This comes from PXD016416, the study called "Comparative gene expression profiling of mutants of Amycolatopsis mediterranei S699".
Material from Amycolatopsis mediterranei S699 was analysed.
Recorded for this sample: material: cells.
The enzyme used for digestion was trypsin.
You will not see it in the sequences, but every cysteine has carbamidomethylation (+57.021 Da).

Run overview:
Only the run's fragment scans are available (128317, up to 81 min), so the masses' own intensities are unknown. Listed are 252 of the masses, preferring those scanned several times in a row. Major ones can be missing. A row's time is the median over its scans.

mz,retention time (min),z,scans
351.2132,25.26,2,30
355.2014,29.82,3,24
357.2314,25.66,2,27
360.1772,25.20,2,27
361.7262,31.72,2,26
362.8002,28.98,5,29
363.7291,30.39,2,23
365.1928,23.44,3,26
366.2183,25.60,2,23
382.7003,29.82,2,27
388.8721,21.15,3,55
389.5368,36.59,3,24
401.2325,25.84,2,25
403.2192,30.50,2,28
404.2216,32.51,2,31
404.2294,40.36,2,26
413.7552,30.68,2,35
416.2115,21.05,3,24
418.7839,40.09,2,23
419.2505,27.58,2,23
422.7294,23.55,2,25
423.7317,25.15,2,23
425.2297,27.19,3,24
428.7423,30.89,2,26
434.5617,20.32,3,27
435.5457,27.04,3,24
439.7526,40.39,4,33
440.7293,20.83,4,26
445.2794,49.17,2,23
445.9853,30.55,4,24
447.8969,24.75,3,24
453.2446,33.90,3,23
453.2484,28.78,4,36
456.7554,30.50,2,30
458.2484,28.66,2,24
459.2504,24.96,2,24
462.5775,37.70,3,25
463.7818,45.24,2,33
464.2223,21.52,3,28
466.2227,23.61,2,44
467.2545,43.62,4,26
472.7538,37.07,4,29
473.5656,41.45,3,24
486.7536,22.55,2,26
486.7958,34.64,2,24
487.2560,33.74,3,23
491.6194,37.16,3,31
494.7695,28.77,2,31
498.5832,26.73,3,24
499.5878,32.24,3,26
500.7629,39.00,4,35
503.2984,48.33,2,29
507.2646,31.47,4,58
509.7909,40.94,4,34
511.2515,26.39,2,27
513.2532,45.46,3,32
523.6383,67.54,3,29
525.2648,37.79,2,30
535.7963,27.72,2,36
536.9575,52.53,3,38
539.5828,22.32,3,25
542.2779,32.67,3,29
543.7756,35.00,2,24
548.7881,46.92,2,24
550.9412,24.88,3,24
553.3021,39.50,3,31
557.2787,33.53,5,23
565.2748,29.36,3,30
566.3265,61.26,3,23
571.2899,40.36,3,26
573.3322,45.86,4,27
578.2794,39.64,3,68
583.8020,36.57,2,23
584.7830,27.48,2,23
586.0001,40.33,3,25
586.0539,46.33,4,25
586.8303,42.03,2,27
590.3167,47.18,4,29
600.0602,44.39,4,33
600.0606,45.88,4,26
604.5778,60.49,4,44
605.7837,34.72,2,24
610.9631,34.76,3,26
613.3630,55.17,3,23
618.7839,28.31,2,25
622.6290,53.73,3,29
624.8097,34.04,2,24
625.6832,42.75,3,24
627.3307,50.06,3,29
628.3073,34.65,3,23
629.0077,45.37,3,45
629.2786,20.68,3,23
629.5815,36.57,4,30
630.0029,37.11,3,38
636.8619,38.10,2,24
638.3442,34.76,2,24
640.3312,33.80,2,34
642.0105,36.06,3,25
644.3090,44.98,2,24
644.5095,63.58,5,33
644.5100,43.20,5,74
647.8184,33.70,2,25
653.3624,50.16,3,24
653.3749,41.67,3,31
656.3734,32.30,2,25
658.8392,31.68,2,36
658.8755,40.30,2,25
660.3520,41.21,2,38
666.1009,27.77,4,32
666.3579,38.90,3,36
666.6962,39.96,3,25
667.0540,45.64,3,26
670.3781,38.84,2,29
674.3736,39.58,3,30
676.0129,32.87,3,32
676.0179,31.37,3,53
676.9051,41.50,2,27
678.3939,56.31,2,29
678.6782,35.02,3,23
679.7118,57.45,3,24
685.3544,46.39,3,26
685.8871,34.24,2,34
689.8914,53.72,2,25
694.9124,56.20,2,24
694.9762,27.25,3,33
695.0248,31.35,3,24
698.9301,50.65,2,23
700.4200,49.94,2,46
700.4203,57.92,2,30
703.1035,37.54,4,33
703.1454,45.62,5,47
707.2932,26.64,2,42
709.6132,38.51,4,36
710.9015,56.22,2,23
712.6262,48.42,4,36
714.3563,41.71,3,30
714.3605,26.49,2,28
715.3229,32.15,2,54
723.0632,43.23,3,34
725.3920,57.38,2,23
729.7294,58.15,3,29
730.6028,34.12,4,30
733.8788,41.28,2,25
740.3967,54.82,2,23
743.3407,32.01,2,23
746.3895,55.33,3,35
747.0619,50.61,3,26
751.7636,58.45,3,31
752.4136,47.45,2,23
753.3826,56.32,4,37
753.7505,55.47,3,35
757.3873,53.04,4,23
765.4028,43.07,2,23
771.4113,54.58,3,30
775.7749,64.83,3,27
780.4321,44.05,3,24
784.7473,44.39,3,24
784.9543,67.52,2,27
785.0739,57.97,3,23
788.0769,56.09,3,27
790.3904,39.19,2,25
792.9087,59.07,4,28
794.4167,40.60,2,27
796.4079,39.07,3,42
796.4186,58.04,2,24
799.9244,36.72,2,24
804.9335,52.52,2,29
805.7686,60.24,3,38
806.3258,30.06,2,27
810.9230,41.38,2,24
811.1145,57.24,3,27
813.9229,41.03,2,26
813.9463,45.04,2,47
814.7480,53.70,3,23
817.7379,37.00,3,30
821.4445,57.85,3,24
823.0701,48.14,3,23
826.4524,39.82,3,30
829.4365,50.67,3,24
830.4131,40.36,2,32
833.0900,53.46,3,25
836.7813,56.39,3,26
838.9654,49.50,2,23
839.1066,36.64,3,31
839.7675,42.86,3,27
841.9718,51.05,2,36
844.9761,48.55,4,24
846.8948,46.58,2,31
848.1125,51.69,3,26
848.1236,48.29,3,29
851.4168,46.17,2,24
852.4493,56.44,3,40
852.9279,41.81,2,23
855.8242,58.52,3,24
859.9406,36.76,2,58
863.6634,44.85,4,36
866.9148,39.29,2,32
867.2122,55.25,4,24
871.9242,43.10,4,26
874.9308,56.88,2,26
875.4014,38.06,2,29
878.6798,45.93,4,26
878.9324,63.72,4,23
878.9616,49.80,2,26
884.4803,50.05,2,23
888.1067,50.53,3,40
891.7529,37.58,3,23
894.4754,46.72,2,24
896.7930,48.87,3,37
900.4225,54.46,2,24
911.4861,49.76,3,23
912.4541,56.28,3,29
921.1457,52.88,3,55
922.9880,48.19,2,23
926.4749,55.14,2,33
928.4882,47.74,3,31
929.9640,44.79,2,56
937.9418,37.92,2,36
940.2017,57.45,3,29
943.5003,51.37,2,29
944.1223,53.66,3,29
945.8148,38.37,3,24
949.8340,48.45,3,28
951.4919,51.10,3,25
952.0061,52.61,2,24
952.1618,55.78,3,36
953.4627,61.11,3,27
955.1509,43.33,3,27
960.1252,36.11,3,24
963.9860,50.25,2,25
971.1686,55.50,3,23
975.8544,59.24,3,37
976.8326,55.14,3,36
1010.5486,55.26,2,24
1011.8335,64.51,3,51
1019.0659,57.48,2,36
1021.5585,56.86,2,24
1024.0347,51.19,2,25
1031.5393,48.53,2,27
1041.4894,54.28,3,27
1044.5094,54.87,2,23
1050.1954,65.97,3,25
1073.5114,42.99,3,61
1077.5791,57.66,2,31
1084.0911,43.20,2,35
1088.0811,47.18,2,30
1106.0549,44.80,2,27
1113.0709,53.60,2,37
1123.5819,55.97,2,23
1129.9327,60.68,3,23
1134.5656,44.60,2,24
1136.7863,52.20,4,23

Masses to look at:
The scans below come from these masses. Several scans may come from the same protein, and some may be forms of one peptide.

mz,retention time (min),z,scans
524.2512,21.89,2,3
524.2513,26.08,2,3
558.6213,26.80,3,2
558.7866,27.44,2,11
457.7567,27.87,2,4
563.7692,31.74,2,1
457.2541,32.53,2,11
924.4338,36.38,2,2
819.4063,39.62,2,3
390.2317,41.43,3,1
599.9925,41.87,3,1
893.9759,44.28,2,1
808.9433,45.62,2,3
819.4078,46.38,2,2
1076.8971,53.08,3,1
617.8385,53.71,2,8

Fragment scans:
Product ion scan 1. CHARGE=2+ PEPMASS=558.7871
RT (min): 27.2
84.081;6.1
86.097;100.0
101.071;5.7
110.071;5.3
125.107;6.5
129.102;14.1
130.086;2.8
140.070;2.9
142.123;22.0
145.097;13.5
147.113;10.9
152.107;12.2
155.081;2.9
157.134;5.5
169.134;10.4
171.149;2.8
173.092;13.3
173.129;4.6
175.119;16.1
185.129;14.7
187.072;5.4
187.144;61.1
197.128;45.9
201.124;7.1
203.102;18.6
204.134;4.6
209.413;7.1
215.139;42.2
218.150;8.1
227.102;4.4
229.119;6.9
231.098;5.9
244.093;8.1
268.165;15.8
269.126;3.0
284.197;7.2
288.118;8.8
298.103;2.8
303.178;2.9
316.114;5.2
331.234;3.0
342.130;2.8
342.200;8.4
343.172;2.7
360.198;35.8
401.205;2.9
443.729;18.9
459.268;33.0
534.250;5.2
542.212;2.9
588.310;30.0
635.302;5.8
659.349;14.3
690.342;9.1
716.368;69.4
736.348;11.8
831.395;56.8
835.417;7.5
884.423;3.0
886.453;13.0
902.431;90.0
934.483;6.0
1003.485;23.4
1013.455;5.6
Ions assigned: 175.119 -> y1 +R, 303.178 -> y3 +GA, 360.198 -> y4 +G, 459.268 -> y5 +V, 588.310 -> y6 +E, 659.349 -> y7 +A, 716.368 -> y8 +G, 831.395 -> y9 +D, 902.431 -> y10 +A, 1003.485 -> y11 +T, 215.139 -> b2 +LT, 401.205 -> b4 +AD, 343.172 -> y4-NH3, 884.423 -> y10-H2O, 197.128 -> b2-H2O, 268.165 -> b3-H2O, 187.144 -> a2, 145.097 -> TA-CO internal, 155.081 -> TA-H2O internal, 173.092 -> TA internal, 187.072 -> AD internal, 201.124 -> EV-CO internal, 229.119 -> EV internal, 244.093 -> ADG internal, 288.118 -> TAD internal, 86.097 -> Imm-L/I
Best hit: LTADGAEVGGAR [very high]

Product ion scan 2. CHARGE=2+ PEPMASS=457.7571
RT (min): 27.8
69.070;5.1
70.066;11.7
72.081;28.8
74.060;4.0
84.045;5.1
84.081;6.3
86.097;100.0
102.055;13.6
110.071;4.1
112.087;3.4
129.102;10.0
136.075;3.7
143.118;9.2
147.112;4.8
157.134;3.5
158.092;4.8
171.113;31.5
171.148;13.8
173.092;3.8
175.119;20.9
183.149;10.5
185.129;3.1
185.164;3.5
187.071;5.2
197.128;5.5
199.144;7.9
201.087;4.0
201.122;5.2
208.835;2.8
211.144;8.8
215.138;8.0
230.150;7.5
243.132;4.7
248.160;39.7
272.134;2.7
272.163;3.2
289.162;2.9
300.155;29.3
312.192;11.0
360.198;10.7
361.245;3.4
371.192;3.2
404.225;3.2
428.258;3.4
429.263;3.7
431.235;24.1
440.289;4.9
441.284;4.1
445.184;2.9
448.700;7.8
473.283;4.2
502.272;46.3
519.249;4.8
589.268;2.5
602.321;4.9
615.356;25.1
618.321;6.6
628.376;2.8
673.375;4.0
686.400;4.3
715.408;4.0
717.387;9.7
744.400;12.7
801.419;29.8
Ions assigned: 175.119 -> y1 +R, 289.162 -> y2 +N, 360.198 -> y3 +A, 431.235 -> y4 +A, 502.272 -> y5 +A, 615.356 -> y6 +L, 744.400 -> y7 +E, 801.419 -> y8 +G, 171.113 -> b2 +IG, 300.155 -> b3 +E, 158.092 -> y1-NH3, 272.134 -> y2-NH3, 143.118 -> a2, 272.163 -> a3, 157.134 -> LA-CO internal, 185.129 -> LA internal, 187.071 -> GE internal, 215.138 -> EL-CO internal, 243.132 -> EL internal, 371.192 -> GELA internal, 84.045 -> Imm-E-H2O, 86.097 -> Imm-L/I, 102.055 -> Imm-E, 112.087 -> Imm-R-NH3
Best hit: IGELAAANR [very high]

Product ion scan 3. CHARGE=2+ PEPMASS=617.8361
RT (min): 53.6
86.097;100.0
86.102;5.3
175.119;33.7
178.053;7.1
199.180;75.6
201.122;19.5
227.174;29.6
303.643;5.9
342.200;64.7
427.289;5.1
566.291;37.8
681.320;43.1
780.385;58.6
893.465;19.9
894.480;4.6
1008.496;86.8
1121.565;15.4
Ions assigned: 175.119 -> y1 +R, 566.291 -> y4 +YLD, 681.320 -> y5 +D, 780.385 -> y6 +V, 893.465 -> y7 +I, 1008.496 -> y8 +D, 1121.565 -> y9 +L, 227.174 -> b2 +LL, 342.200 -> b3 +D, 199.180 -> a2, 86.097 -> Imm-L/I
Best hit: LLDIVDYLDR [very high]

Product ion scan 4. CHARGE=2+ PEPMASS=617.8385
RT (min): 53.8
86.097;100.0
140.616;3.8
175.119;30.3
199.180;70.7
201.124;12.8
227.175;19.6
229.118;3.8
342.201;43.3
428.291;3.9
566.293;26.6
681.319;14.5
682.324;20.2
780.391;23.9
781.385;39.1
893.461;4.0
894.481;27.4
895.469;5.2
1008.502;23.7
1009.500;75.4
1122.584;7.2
Same precursor as scan 3 and at about the same time. The peaks in common include scan 3's b2, b3, y1, y4, y5, y6 and y8.
Ions assigned: 175.119 -> y1 +R, 566.293 -> y4 +YLD, 681.319 -> y5 +D, 780.391 -> y6 +V, 1008.502 -> y8 +DI, 227.175 -> b2 +LL, 342.201 -> b3 +D, 199.180 -> a2, 201.124 -> LD-CO internal, 229.118 -> LD internal, 86.097 -> Imm-L/I
Best hit: LLDIVDYLDR [very high]

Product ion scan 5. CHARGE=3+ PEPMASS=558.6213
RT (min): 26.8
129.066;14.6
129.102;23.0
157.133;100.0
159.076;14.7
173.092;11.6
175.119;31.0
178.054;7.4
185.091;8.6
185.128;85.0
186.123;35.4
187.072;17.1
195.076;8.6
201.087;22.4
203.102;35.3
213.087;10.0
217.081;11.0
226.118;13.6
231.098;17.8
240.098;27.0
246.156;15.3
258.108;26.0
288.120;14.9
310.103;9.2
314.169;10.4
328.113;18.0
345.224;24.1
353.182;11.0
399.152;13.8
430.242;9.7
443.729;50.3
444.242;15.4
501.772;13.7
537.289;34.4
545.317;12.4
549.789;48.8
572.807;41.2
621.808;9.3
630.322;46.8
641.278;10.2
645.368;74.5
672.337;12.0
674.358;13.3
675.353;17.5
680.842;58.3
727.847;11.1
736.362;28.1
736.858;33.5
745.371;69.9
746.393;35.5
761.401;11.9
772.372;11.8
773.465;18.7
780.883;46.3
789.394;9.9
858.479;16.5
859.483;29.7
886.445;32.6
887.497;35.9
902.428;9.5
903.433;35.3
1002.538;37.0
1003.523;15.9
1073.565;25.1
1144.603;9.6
Ions assigned: 175.119 -> y1 +R, 246.156 -> y2 +A, 345.224 -> y3 +V, 645.368 -> y6 +SNV, 773.465 -> y7 +K, 887.497 -> y8 +N, 1002.538 -> y9 +D, 501.772 -> y9(2+), 1073.565 -> y10 +A, 537.289 -> y10(2+), 1144.603 -> y11 +A, 572.807 -> y11(2+), 630.322 -> y12(2+) +D, 680.842 -> y13(2+) +T, 745.371 -> y14(2+) +E, 780.883 -> y15(2+) +A, 185.128 -> b2 +LA, 314.169 -> b3 +E, 621.808 -> y12-NH3(2+), 672.337 -> y13-NH3(2+), 736.362 -> y14-H2O(2+), 736.858 -> y14-NH3(2+), 772.372 -> y15-NH3(2+), 157.133 -> a2, 159.076 -> DA-CO internal, 173.092 -> AE-CO internal, 187.072 -> DA internal, 201.087 -> AE internal, 203.102 -> ET-CO internal, 213.087 -> ET-H2O internal, 217.081 -> TD internal, 231.098 -> ET internal, 258.108 -> DAA internal, 288.120 -> TDA internal
Best hit: LAETDAADNKSNVVAR [very high]

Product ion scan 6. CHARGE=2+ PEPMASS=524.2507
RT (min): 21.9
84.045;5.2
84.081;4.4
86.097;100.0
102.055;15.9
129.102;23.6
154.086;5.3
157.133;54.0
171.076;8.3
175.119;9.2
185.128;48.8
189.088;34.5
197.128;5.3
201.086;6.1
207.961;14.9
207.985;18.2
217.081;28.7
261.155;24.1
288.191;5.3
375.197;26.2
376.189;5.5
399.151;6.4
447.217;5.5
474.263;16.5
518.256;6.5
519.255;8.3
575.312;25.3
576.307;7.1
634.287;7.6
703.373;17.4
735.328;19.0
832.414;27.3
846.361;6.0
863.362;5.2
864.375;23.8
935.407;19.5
Compared with scan 5, this peptide measures about 626.36 Da lighter. Shared peaks include that scan's b2. Shifted by that mass: that scan's y9 to 376.189 (y3 here), y10 to 447.217 (y4 here), y11 to 518.256 (y5 here).
Ions assigned: 261.155 -> y2 +NK, 376.189 -> y3 +D, 447.217 -> y4 +A, 518.256 -> y5 +A, 863.362 -> y8 +ETD, 185.128 -> b2 +LA, 129.102 -> y1-H2O, 846.361 -> y8-NH3, 157.133 -> a2, 84.045 -> Imm-E-H2O, 84.081 -> Imm-K-NH3, 86.097 -> Imm-L/I, 102.055 -> Imm-E
Best hit: LAETDAADNK [very high]

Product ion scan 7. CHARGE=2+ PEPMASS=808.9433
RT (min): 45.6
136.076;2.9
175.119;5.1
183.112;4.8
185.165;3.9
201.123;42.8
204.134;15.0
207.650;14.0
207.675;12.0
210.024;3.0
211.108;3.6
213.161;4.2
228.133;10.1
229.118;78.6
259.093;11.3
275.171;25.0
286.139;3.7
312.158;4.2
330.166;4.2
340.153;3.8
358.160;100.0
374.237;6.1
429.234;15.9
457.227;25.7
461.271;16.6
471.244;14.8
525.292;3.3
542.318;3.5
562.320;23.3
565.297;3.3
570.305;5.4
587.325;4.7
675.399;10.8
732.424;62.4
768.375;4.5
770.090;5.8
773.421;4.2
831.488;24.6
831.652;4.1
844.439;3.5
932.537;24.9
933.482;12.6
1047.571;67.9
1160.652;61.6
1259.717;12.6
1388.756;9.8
Ions assigned: 204.134 -> y2 +GK, 275.171 -> y3 +A, 374.237 -> y4 +V, 461.271 -> y5 +S, 562.320 -> y6 +T, 675.399 -> y7 +L, 732.424 -> y8 +G, 831.488 -> y9 +V, 932.537 -> y10 +T, 1047.571 -> y11 +D, 1160.652 -> y12 +L, 1259.717 -> y13 +V, 1388.756 -> y14 +E, 229.118 -> b2 +VE, 358.160 -> b3 +E, 457.227 -> b4 +V, 570.305 -> b5 +L, 211.108 -> b2-H2O, 340.153 -> b3-H2O, 768.375 -> b7-H2O, 201.123 -> a2, 330.166 -> a3, 429.234 -> a4, 542.318 -> a5, 185.165 -> VL-CO internal, 213.161 -> VL internal, 228.133 -> VAG internal, 259.093 -> EE internal, 471.244 -> EEVL internal
Best hit: VEEVLDTVGLTSVAGK [very high]

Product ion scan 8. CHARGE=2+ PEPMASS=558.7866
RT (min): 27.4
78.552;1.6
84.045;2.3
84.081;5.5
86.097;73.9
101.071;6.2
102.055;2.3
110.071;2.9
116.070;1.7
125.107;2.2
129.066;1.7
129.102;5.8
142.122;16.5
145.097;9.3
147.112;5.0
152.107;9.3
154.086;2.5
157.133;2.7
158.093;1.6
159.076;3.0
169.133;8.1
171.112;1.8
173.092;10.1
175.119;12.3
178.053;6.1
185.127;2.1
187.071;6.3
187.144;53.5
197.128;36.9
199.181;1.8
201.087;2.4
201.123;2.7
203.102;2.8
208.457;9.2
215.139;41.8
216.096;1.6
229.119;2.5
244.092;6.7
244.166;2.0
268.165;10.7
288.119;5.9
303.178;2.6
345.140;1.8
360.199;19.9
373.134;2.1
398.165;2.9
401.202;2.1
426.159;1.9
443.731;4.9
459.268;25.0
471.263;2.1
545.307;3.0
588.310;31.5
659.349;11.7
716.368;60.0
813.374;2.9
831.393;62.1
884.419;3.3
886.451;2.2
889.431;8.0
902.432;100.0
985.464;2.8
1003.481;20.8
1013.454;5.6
The same precursor as scan 1 and at about the same time. Recurring here: scan 1's y4, y5, y6, y7, y8, y9, y10 and y11.
Ions assigned: 175.119 -> y1 +R, 303.178 -> y3 +GA, 360.199 -> y4 +G, 459.268 -> y5 +V, 588.310 -> y6 +E, 659.349 -> y7 +A, 716.368 -> y8 +G, 831.393 -> y9 +D, 902.432 -> y10 +A, 1003.481 -> y11 +T, 215.139 -> b2 +LT, 401.202 -> b4 +AD, 158.093 -> y1-NH3, 884.419 -> y10-H2O, 985.464 -> y11-H2O, 197.128 -> b2-H2O, 268.165 -> b3-H2O, 187.144 -> a2, 101.071 -> GA-CO internal, 129.066 -> GA internal, 145.097 -> TA-CO internal, 159.076 -> AD-CO internal, 173.092 -> TA internal, 187.071 -> AD internal, 201.087 -> AE internal, 201.123 -> EV-CO internal, 229.119 -> EV internal, 244.092 -> ADG internal, 288.119 -> TAD internal, 345.140 -> TADG internal, 373.134 -> DGAE internal, 84.045 -> Imm-E-H2O, 86.097 -> Imm-L/I, 102.055 -> Imm-E
Best hit: LTADGAEVGGAR [very high]

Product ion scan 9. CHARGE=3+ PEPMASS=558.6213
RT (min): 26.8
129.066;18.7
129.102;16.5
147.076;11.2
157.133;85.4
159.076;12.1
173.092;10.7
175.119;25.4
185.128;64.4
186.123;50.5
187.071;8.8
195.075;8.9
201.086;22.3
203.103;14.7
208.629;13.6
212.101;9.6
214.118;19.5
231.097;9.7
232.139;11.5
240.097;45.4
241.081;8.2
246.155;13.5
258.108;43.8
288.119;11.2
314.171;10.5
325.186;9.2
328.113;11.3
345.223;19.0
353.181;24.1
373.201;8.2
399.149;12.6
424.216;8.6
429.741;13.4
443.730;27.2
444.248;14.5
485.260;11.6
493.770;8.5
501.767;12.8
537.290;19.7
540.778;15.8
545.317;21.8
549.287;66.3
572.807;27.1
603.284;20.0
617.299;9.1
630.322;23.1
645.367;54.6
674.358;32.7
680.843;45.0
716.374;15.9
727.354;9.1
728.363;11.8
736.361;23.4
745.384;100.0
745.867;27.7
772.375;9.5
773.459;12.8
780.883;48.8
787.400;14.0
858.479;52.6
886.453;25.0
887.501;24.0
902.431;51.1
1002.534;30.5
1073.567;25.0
Same precursor as scan 5 and at about the same time. The peaks in common include scan 5's y9, y9(2+), y10, y10(2+), y11(2+), y12(2+), y13(2+) and y15(2+).
Ions assigned: 175.119 -> y1 +R, 246.155 -> y2 +A, 345.223 -> y3 +V, 645.367 -> y6 +SNV, 773.459 -> y7 +K, 887.501 -> y8 +N, 1002.534 -> y9 +D, 501.767 -> y9(2+), 1073.567 -> y10 +A, 537.290 -> y10(2+), 572.807 -> y11(2+) +A, 630.322 -> y12(2+) +D, 680.843 -> y13(2+) +T, 780.883 -> y15(2+) +AE, 185.128 -> b2 +LA, 314.171 -> b3 +E, 736.361 -> y14-H2O(2+), 772.375 -> y15-NH3(2+), 157.133 -> a2, 258.108 -> DAA internal, 288.119 -> TDA internal
Best hit: LAETDAADNKSNVVAR [very high]

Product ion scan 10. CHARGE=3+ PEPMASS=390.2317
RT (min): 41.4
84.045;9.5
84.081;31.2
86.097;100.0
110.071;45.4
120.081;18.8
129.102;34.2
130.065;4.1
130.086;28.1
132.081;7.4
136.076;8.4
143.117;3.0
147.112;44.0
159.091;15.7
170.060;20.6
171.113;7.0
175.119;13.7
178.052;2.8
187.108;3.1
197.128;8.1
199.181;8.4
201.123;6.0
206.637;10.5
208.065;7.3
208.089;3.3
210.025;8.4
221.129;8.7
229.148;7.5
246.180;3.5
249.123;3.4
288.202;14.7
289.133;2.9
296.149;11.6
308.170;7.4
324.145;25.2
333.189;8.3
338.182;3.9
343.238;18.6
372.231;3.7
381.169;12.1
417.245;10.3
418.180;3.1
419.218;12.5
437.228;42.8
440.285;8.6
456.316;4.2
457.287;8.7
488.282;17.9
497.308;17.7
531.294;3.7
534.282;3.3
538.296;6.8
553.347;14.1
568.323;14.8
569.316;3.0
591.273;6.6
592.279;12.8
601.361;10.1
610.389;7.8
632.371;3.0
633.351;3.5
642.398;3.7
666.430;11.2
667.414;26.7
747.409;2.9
Ions assigned: 175.119 -> y1 +R, 288.202 -> y2 +L, 417.245 -> y3 +E, 488.282 -> y4 +A, 601.361 -> y5 +L, 568.323 -> b5, 120.081 -> b2-NH3(2+), 84.045 -> Imm-E-H2O, 86.097 -> Imm-L/I
Best hit: VRSPQLAELR [moderate]

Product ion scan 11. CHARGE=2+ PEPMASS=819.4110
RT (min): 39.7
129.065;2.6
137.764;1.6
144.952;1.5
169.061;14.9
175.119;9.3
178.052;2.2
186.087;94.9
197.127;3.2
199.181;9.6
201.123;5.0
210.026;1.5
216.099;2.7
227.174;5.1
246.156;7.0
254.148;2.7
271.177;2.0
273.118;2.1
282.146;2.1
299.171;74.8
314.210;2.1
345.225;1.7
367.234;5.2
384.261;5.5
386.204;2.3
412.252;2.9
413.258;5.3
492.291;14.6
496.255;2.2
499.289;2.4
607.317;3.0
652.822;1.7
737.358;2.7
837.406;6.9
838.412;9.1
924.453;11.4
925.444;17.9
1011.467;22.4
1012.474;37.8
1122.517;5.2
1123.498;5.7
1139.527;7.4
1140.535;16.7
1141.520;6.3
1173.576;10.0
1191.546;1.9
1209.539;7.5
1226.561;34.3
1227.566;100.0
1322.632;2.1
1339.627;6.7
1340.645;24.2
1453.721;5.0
Ions assigned: 175.119 -> y1 +R, 246.156 -> y2 +A, 345.225 -> y3 +V, 492.291 -> y4 +F, 607.317 -> y5 +D, 837.406 -> y7 +TE, 1011.467 -> y9 +SS, 1139.527 -> y10 +Q, 1226.561 -> y11 +S, 186.087 -> b2 +GQ, 299.171 -> b3 +L, 412.252 -> b4 +I, 499.289 -> b5 +S, 1209.539 -> y11-NH3, 1322.632 -> y12-NH3, 169.061 -> b2-NH3, 282.146 -> b3-NH3, 271.177 -> a3, 384.261 -> a4, 199.181 -> LI-CO internal, 201.123 -> IS internal, 216.099 -> SQ internal, 227.174 -> LI internal
Best hit: GQLISQSSTEDFVAR [very high]

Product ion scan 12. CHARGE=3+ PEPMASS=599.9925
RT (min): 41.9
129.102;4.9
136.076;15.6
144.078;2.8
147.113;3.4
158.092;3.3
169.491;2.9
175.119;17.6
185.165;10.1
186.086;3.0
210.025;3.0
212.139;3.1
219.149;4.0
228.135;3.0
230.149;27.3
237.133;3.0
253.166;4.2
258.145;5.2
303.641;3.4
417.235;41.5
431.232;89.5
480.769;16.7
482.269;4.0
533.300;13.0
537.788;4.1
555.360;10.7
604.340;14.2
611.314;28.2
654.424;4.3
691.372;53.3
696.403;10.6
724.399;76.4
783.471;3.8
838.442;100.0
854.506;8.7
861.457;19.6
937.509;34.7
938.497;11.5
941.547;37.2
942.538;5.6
Ions assigned: 175.119 -> y1 +R, 533.300 -> y5, 604.340 -> y6 +A, 691.372 -> y7 +S, 838.442 -> y8 +F, 937.509 -> y9 +V, 537.788 -> y10(2+) +H, 482.269 -> b4, 611.314 -> b5 +E, 724.399 -> b6 +L, 861.457 -> b7 +H, 431.232 -> b7(2+), 480.769 -> b8(2+) +V, 158.092 -> y1-NH3, 253.166 -> b2-NH3, 696.403 -> a6, 237.133 -> HV internal, 258.145 -> SGL internal
Best hit: IRPDELHVFSATSGLR [very high]

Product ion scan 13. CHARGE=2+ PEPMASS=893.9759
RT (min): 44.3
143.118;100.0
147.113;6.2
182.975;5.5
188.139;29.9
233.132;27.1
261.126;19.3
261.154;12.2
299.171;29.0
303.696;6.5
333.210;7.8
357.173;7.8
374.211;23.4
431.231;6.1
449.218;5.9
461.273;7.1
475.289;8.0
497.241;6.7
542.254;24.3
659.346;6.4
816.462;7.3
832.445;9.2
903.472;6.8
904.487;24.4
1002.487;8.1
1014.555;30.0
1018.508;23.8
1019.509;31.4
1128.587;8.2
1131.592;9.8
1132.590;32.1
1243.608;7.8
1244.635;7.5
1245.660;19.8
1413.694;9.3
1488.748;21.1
Ions assigned: 147.113 -> y1 +K, 261.154 -> y3 +GG, 475.289 -> y5 +TI, 816.462 -> y9, 1014.555 -> y11 +PT, 1128.587 -> y12 +N, 1243.608 -> y13 +D, 261.126 -> b2 +M(ox)I, 374.211 -> b3 +L, 431.231 -> b4 +G, 659.346 -> b6 +LD, 1413.694 -> b14, 233.132 -> a2
Best hit: M(ox)ILGLDNPTGGQVTIGGK [very high]

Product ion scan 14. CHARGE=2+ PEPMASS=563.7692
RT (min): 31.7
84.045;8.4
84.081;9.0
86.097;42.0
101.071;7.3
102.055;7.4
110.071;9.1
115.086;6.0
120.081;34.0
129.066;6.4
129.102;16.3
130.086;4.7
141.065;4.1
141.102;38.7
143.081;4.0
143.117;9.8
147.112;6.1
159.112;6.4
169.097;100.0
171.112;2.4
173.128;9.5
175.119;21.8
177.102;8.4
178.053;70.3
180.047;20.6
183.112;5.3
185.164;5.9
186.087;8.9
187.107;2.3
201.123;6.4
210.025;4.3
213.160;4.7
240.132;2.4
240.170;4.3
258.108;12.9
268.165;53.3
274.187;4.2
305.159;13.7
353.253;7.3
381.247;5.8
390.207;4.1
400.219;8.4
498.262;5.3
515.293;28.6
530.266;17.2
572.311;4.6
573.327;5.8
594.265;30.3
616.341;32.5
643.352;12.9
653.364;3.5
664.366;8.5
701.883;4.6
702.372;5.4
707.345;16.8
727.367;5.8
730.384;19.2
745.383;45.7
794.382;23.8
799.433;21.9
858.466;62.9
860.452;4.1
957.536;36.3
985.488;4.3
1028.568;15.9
Ions assigned: 175.119 -> y1 +R, 390.207 -> y3 +SQ, 594.265 -> y5 +GM(ox), 707.345 -> y6 +L, 794.382 -> y7 +S, 129.066 -> b2 +AG, 186.087 -> b3 +G, 530.266 -> y5-CH4SO, 643.352 -> y6-CH4SO, 730.384 -> y7-CH4SO, 101.071 -> a2, 84.045 -> Imm-Q-NH3, 86.097 -> Imm-L/I, 120.081 -> Imm-F
Best hit: AGGFSLGM(ox)SQR [very high]
Apparently also in the isolation window: AADAPEIGEVR, charge 2, m/z 564.29; its peaks: 143.081 -> b2, 258.108 -> b3, 274.187 -> y2, 702.372 -> y6, 799.433 -> y7, 985.488 -> y9

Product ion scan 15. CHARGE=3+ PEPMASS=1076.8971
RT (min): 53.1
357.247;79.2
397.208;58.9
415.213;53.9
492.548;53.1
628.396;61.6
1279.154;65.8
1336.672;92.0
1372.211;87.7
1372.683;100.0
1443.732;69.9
Ions assigned: 357.247 -> y3 +PIK, 628.396 -> y6 +GTL, 1279.154 -> y25(2+), 1336.672 -> y26(2+) +D, 1372.211 -> y27(2+) +A, 415.213 -> b4, 397.208 -> b4-H2O
Best hit: ETIAAADGDTVTLGFRPEALEVATGDGTLPIK [low]

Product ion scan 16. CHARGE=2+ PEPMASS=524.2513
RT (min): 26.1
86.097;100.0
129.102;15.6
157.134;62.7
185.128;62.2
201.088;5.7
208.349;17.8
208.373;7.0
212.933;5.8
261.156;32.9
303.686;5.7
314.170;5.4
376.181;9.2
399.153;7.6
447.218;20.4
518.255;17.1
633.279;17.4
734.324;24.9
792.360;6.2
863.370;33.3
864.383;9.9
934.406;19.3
Same precursor as scan 6, but 4 min later. The peaks in common include scan 6's b2, y2, y3, y4, y5 and y8.
Ions assigned: 261.156 -> y2 +NK, 376.181 -> y3 +D, 447.218 -> y4 +A, 518.255 -> y5 +A, 633.279 -> y6 +D, 734.324 -> y7 +T, 863.370 -> y8 +E, 934.406 -> y9 +A, 185.128 -> b2 +LA, 314.170 -> b3 +E, 129.102 -> y1-H2O, 157.134 -> a2, 201.088 -> AE internal, 86.097 -> Imm-L/I
Best hit: LAETDAADNK [very high]

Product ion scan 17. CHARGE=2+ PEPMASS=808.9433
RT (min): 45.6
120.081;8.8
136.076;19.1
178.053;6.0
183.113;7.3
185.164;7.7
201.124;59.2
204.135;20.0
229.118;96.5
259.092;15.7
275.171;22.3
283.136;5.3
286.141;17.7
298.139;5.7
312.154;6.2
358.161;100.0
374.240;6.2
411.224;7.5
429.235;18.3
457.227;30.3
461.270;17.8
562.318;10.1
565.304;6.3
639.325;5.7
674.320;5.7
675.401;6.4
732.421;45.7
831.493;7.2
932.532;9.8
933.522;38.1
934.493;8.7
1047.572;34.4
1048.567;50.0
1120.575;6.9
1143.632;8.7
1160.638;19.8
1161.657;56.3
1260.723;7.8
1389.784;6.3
Same precursor as scan 7 and at about the same time. Shared peaks include that scan's y5, y6, y7, y8, y9, y10, y11 and y12.
Ions assigned: 204.135 -> y2 +GK, 275.171 -> y3 +A, 374.240 -> y4 +V, 461.270 -> y5 +S, 562.318 -> y6 +T, 675.401 -> y7 +L, 732.421 -> y8 +G, 831.493 -> y9 +V, 932.532 -> y10 +T, 1047.572 -> y11 +D, 1160.638 -> y12 +L, 229.118 -> b2 +VE, 358.161 -> b3 +E, 457.227 -> b4 +V, 1143.632 -> y12-NH3, 201.124 -> a2, 429.235 -> a4, 259.092 -> EE internal
Best hit: VEEVLDTVGLTSVAGK [very high]

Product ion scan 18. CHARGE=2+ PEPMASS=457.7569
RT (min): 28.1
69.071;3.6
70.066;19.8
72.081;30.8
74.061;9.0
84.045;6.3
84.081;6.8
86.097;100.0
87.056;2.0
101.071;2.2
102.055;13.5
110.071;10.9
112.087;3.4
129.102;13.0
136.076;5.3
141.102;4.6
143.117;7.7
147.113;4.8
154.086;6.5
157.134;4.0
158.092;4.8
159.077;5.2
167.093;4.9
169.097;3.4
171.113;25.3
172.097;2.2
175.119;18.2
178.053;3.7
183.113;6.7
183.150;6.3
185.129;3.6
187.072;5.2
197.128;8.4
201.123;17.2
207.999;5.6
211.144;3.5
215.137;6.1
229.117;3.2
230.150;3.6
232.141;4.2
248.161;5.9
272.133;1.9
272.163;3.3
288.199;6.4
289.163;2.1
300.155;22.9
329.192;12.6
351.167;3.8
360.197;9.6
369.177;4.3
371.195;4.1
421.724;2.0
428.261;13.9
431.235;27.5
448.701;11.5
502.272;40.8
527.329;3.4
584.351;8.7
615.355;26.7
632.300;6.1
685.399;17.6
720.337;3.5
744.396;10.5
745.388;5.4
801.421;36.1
The same precursor as scan 2 and at about the same time. The peaks in common include that scan's y1, y2, y3, y4, y5, y6, y7 and y8.
Ions assigned: 175.119 -> y1 +R, 289.163 -> y2 +N, 360.197 -> y3 +A, 431.235 -> y4 +A, 502.272 -> y5 +A, 615.355 -> y6 +L, 744.396 -> y7 +E, 801.421 -> y8 +G, 171.113 -> b2 +IG, 300.155 -> b3 +E, 158.092 -> y1-NH3, 272.133 -> y2-NH3, 143.117 -> a2, 272.163 -> a3, 157.134 -> LA-CO internal, 159.077 -> GE-CO internal, 185.129 -> LA internal, 187.072 -> GE internal, 371.195 -> GELA internal, 84.045 -> Imm-E-H2O, 86.097 -> Imm-L/I, 87.056 -> Imm-N, 102.055 -> Imm-E, 112.087 -> Imm-R-NH3
Best hit: IGELAAANR [very high]

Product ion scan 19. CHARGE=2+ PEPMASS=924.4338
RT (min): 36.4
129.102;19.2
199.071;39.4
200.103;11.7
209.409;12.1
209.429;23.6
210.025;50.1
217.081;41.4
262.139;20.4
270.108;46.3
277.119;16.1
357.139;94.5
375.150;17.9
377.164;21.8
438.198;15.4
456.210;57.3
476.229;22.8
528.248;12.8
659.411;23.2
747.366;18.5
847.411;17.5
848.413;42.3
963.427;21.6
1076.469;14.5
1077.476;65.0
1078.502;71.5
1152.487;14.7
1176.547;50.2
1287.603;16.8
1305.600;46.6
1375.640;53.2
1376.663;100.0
Ions assigned: no ion series assigned
Best hit: unassigned

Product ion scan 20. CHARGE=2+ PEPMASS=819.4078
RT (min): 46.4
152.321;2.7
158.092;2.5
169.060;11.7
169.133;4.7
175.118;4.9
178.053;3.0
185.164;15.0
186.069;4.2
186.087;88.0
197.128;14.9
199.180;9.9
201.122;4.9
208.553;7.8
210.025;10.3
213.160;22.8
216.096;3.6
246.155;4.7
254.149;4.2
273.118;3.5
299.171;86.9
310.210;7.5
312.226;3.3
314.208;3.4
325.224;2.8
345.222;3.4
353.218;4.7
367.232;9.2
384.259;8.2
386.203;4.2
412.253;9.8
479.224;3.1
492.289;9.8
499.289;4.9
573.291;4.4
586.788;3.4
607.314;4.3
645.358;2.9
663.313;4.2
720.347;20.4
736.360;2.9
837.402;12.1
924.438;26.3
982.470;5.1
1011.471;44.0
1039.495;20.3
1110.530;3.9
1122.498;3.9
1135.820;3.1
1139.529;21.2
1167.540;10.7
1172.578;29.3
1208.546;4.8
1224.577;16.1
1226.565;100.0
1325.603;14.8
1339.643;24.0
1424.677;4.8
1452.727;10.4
The same precursor as scan 11, but 7 min later. Shared peaks include scan 11's y2, y3, y4, y5, y7, y9, y10 and y11.
Ions assigned: 175.118 -> y1 +R, 246.155 -> y2 +A, 345.222 -> y3 +V, 492.289 -> y4 +F, 607.314 -> y5 +D, 736.360 -> y6 +E, 837.402 -> y7 +T, 924.438 -> y8 +S, 1011.471 -> y9 +S, 1139.529 -> y10 +Q, 1226.565 -> y11 +S, 1339.643 -> y12 +I, 1452.727 -> y13 +L, 186.087 -> b2 +GQ, 299.171 -> b3 +L, 412.253 -> b4 +I, 499.289 -> b5 +S, 1122.498 -> y10-NH3, 1208.546 -> y11-H2O, 169.060 -> b2-NH3, 158.092 -> a2, 384.259 -> a4, 201.122 -> IS internal, 216.096 -> SQ internal, 314.208 -> LIS internal
Best hit: GQLISQSSTEDFVAR [very high]
Apparently also in the isolation window: LVVTGGAGYVGSVCAAR, charge 2, m/z 818.93; its peaks: 213.160 -> b2, 312.226 -> b3, 720.347 -> y7, 982.470 -> y9, 1039.495 -> y10, 1110.530 -> y11, 1224.577 -> y13

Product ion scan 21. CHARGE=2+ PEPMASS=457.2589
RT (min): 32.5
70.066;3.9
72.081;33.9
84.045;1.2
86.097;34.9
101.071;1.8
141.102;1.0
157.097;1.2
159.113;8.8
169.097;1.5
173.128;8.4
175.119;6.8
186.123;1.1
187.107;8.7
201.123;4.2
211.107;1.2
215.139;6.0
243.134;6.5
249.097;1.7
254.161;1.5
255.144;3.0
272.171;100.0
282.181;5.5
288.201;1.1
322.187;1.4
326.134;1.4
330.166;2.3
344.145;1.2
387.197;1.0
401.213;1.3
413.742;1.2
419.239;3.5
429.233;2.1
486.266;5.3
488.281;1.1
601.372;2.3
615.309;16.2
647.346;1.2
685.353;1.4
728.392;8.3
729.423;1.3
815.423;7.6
Ions assigned: 175.119 -> y1 +R, 288.201 -> y2 +L, 488.281 -> y4 +AE, 729.423 -> y6 +QL, 413.742 -> y7(2+) +P, 157.097 -> a2, 70.066 -> Imm-P, 84.045 -> Imm-E-H2O, 86.097 -> Imm-L/I, 101.071 -> Imm-Q
Best hit: SPQLAELR [high]
Apparently also in the isolation window: VSIEVDPR, charge 2, m/z 457.75; its peaks: 187.107 -> b2, 272.171 -> y2, 387.197 -> y3, 429.233 -> b4, 486.266 -> y4, 615.309 -> y5, 728.392 -> y6, 815.423 -> y7

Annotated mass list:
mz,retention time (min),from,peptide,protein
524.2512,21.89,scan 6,LAETDAADNK,Sugar ABC transporter ATPase (A0A9R0NRI2)
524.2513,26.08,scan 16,LAETDAADNK,Sugar ABC transporter ATPase (A0A9R0NRI2)
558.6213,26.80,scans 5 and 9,LAETDAADNKSNVVAR,Sugar ABC transporter ATPase (A0A9R0NRI2)
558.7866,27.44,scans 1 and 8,LTADGAEVGGAR,Sugar ABC transporter ATPase (A0A9R0NRI2)
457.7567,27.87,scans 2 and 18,IGELAAANR,Multidrug ABC transporter ATPase (A0A9R0UFF7)
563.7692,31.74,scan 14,AGGFSLGM(ox)SQR,Multidrug ABC transporter ATPase (A0A9R0UFF7)
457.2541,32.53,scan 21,SPQLAELR,Multidrug ABC transporter ATPase (A0A9R0UFF7)
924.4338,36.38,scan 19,unassigned,-
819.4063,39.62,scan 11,GQLISQSSTEDFVAR,Multidrug ABC transporter ATPase (A0A9R0UFF7)
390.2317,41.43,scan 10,VRSPQLAELR (uncertain),"Multidrug ABC transporter ATPase (A0A9R0UFF7), if the peptide is right"
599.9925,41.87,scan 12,IRPDELHVFSATSGLR,Sugar ABC transporter ATPase (A0A9R0NRI2)
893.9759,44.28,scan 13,M(ox)ILGLDNPTGGQVTIGGK,Multidrug ABC transporter ATPase (A0A9R0UFF7)
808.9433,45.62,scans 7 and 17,VEEVLDTVGLTSVAGK,Multidrug ABC transporter ATPase (A0A9R0UFF7)
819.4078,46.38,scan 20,GQLISQSSTEDFVAR,Multidrug ABC transporter ATPase (A0A9R0UFF7)
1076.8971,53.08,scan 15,ETIAAADGDTVTLGFRPEALEVATGDGTLPIK (uncertain),"Sugar ABC transporter ATPase (A0A9R0NRI2), if the peptide is right"
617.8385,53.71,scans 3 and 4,LLDIVDYLDR,Sugar ABC transporter ATPase (A0A9R0NRI2)

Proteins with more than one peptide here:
- Scans 1, 3, 4, 5, 6, 8, 9, 12 and 16: 5 peptides of Sugar ABC transporter ATPase (RAM_03775, A0A9R0NRI2). These scans cover residues 122-131, 248-259, 313-328 and 345-360 of its 362 residues. Scan 15 may belong here too.
- Scans 2, 7, 11, 13, 14, 17, 18, 20 and 21: 6 peptides of Multidrug ABC transporter ATPase (RAM_47505, A0A9R0UFF7). These scans cover residues 46-63, 108-123, 125-135, 203-217, 227-234 and 261-269 of its 312 residues. Scan 10 may belong here too.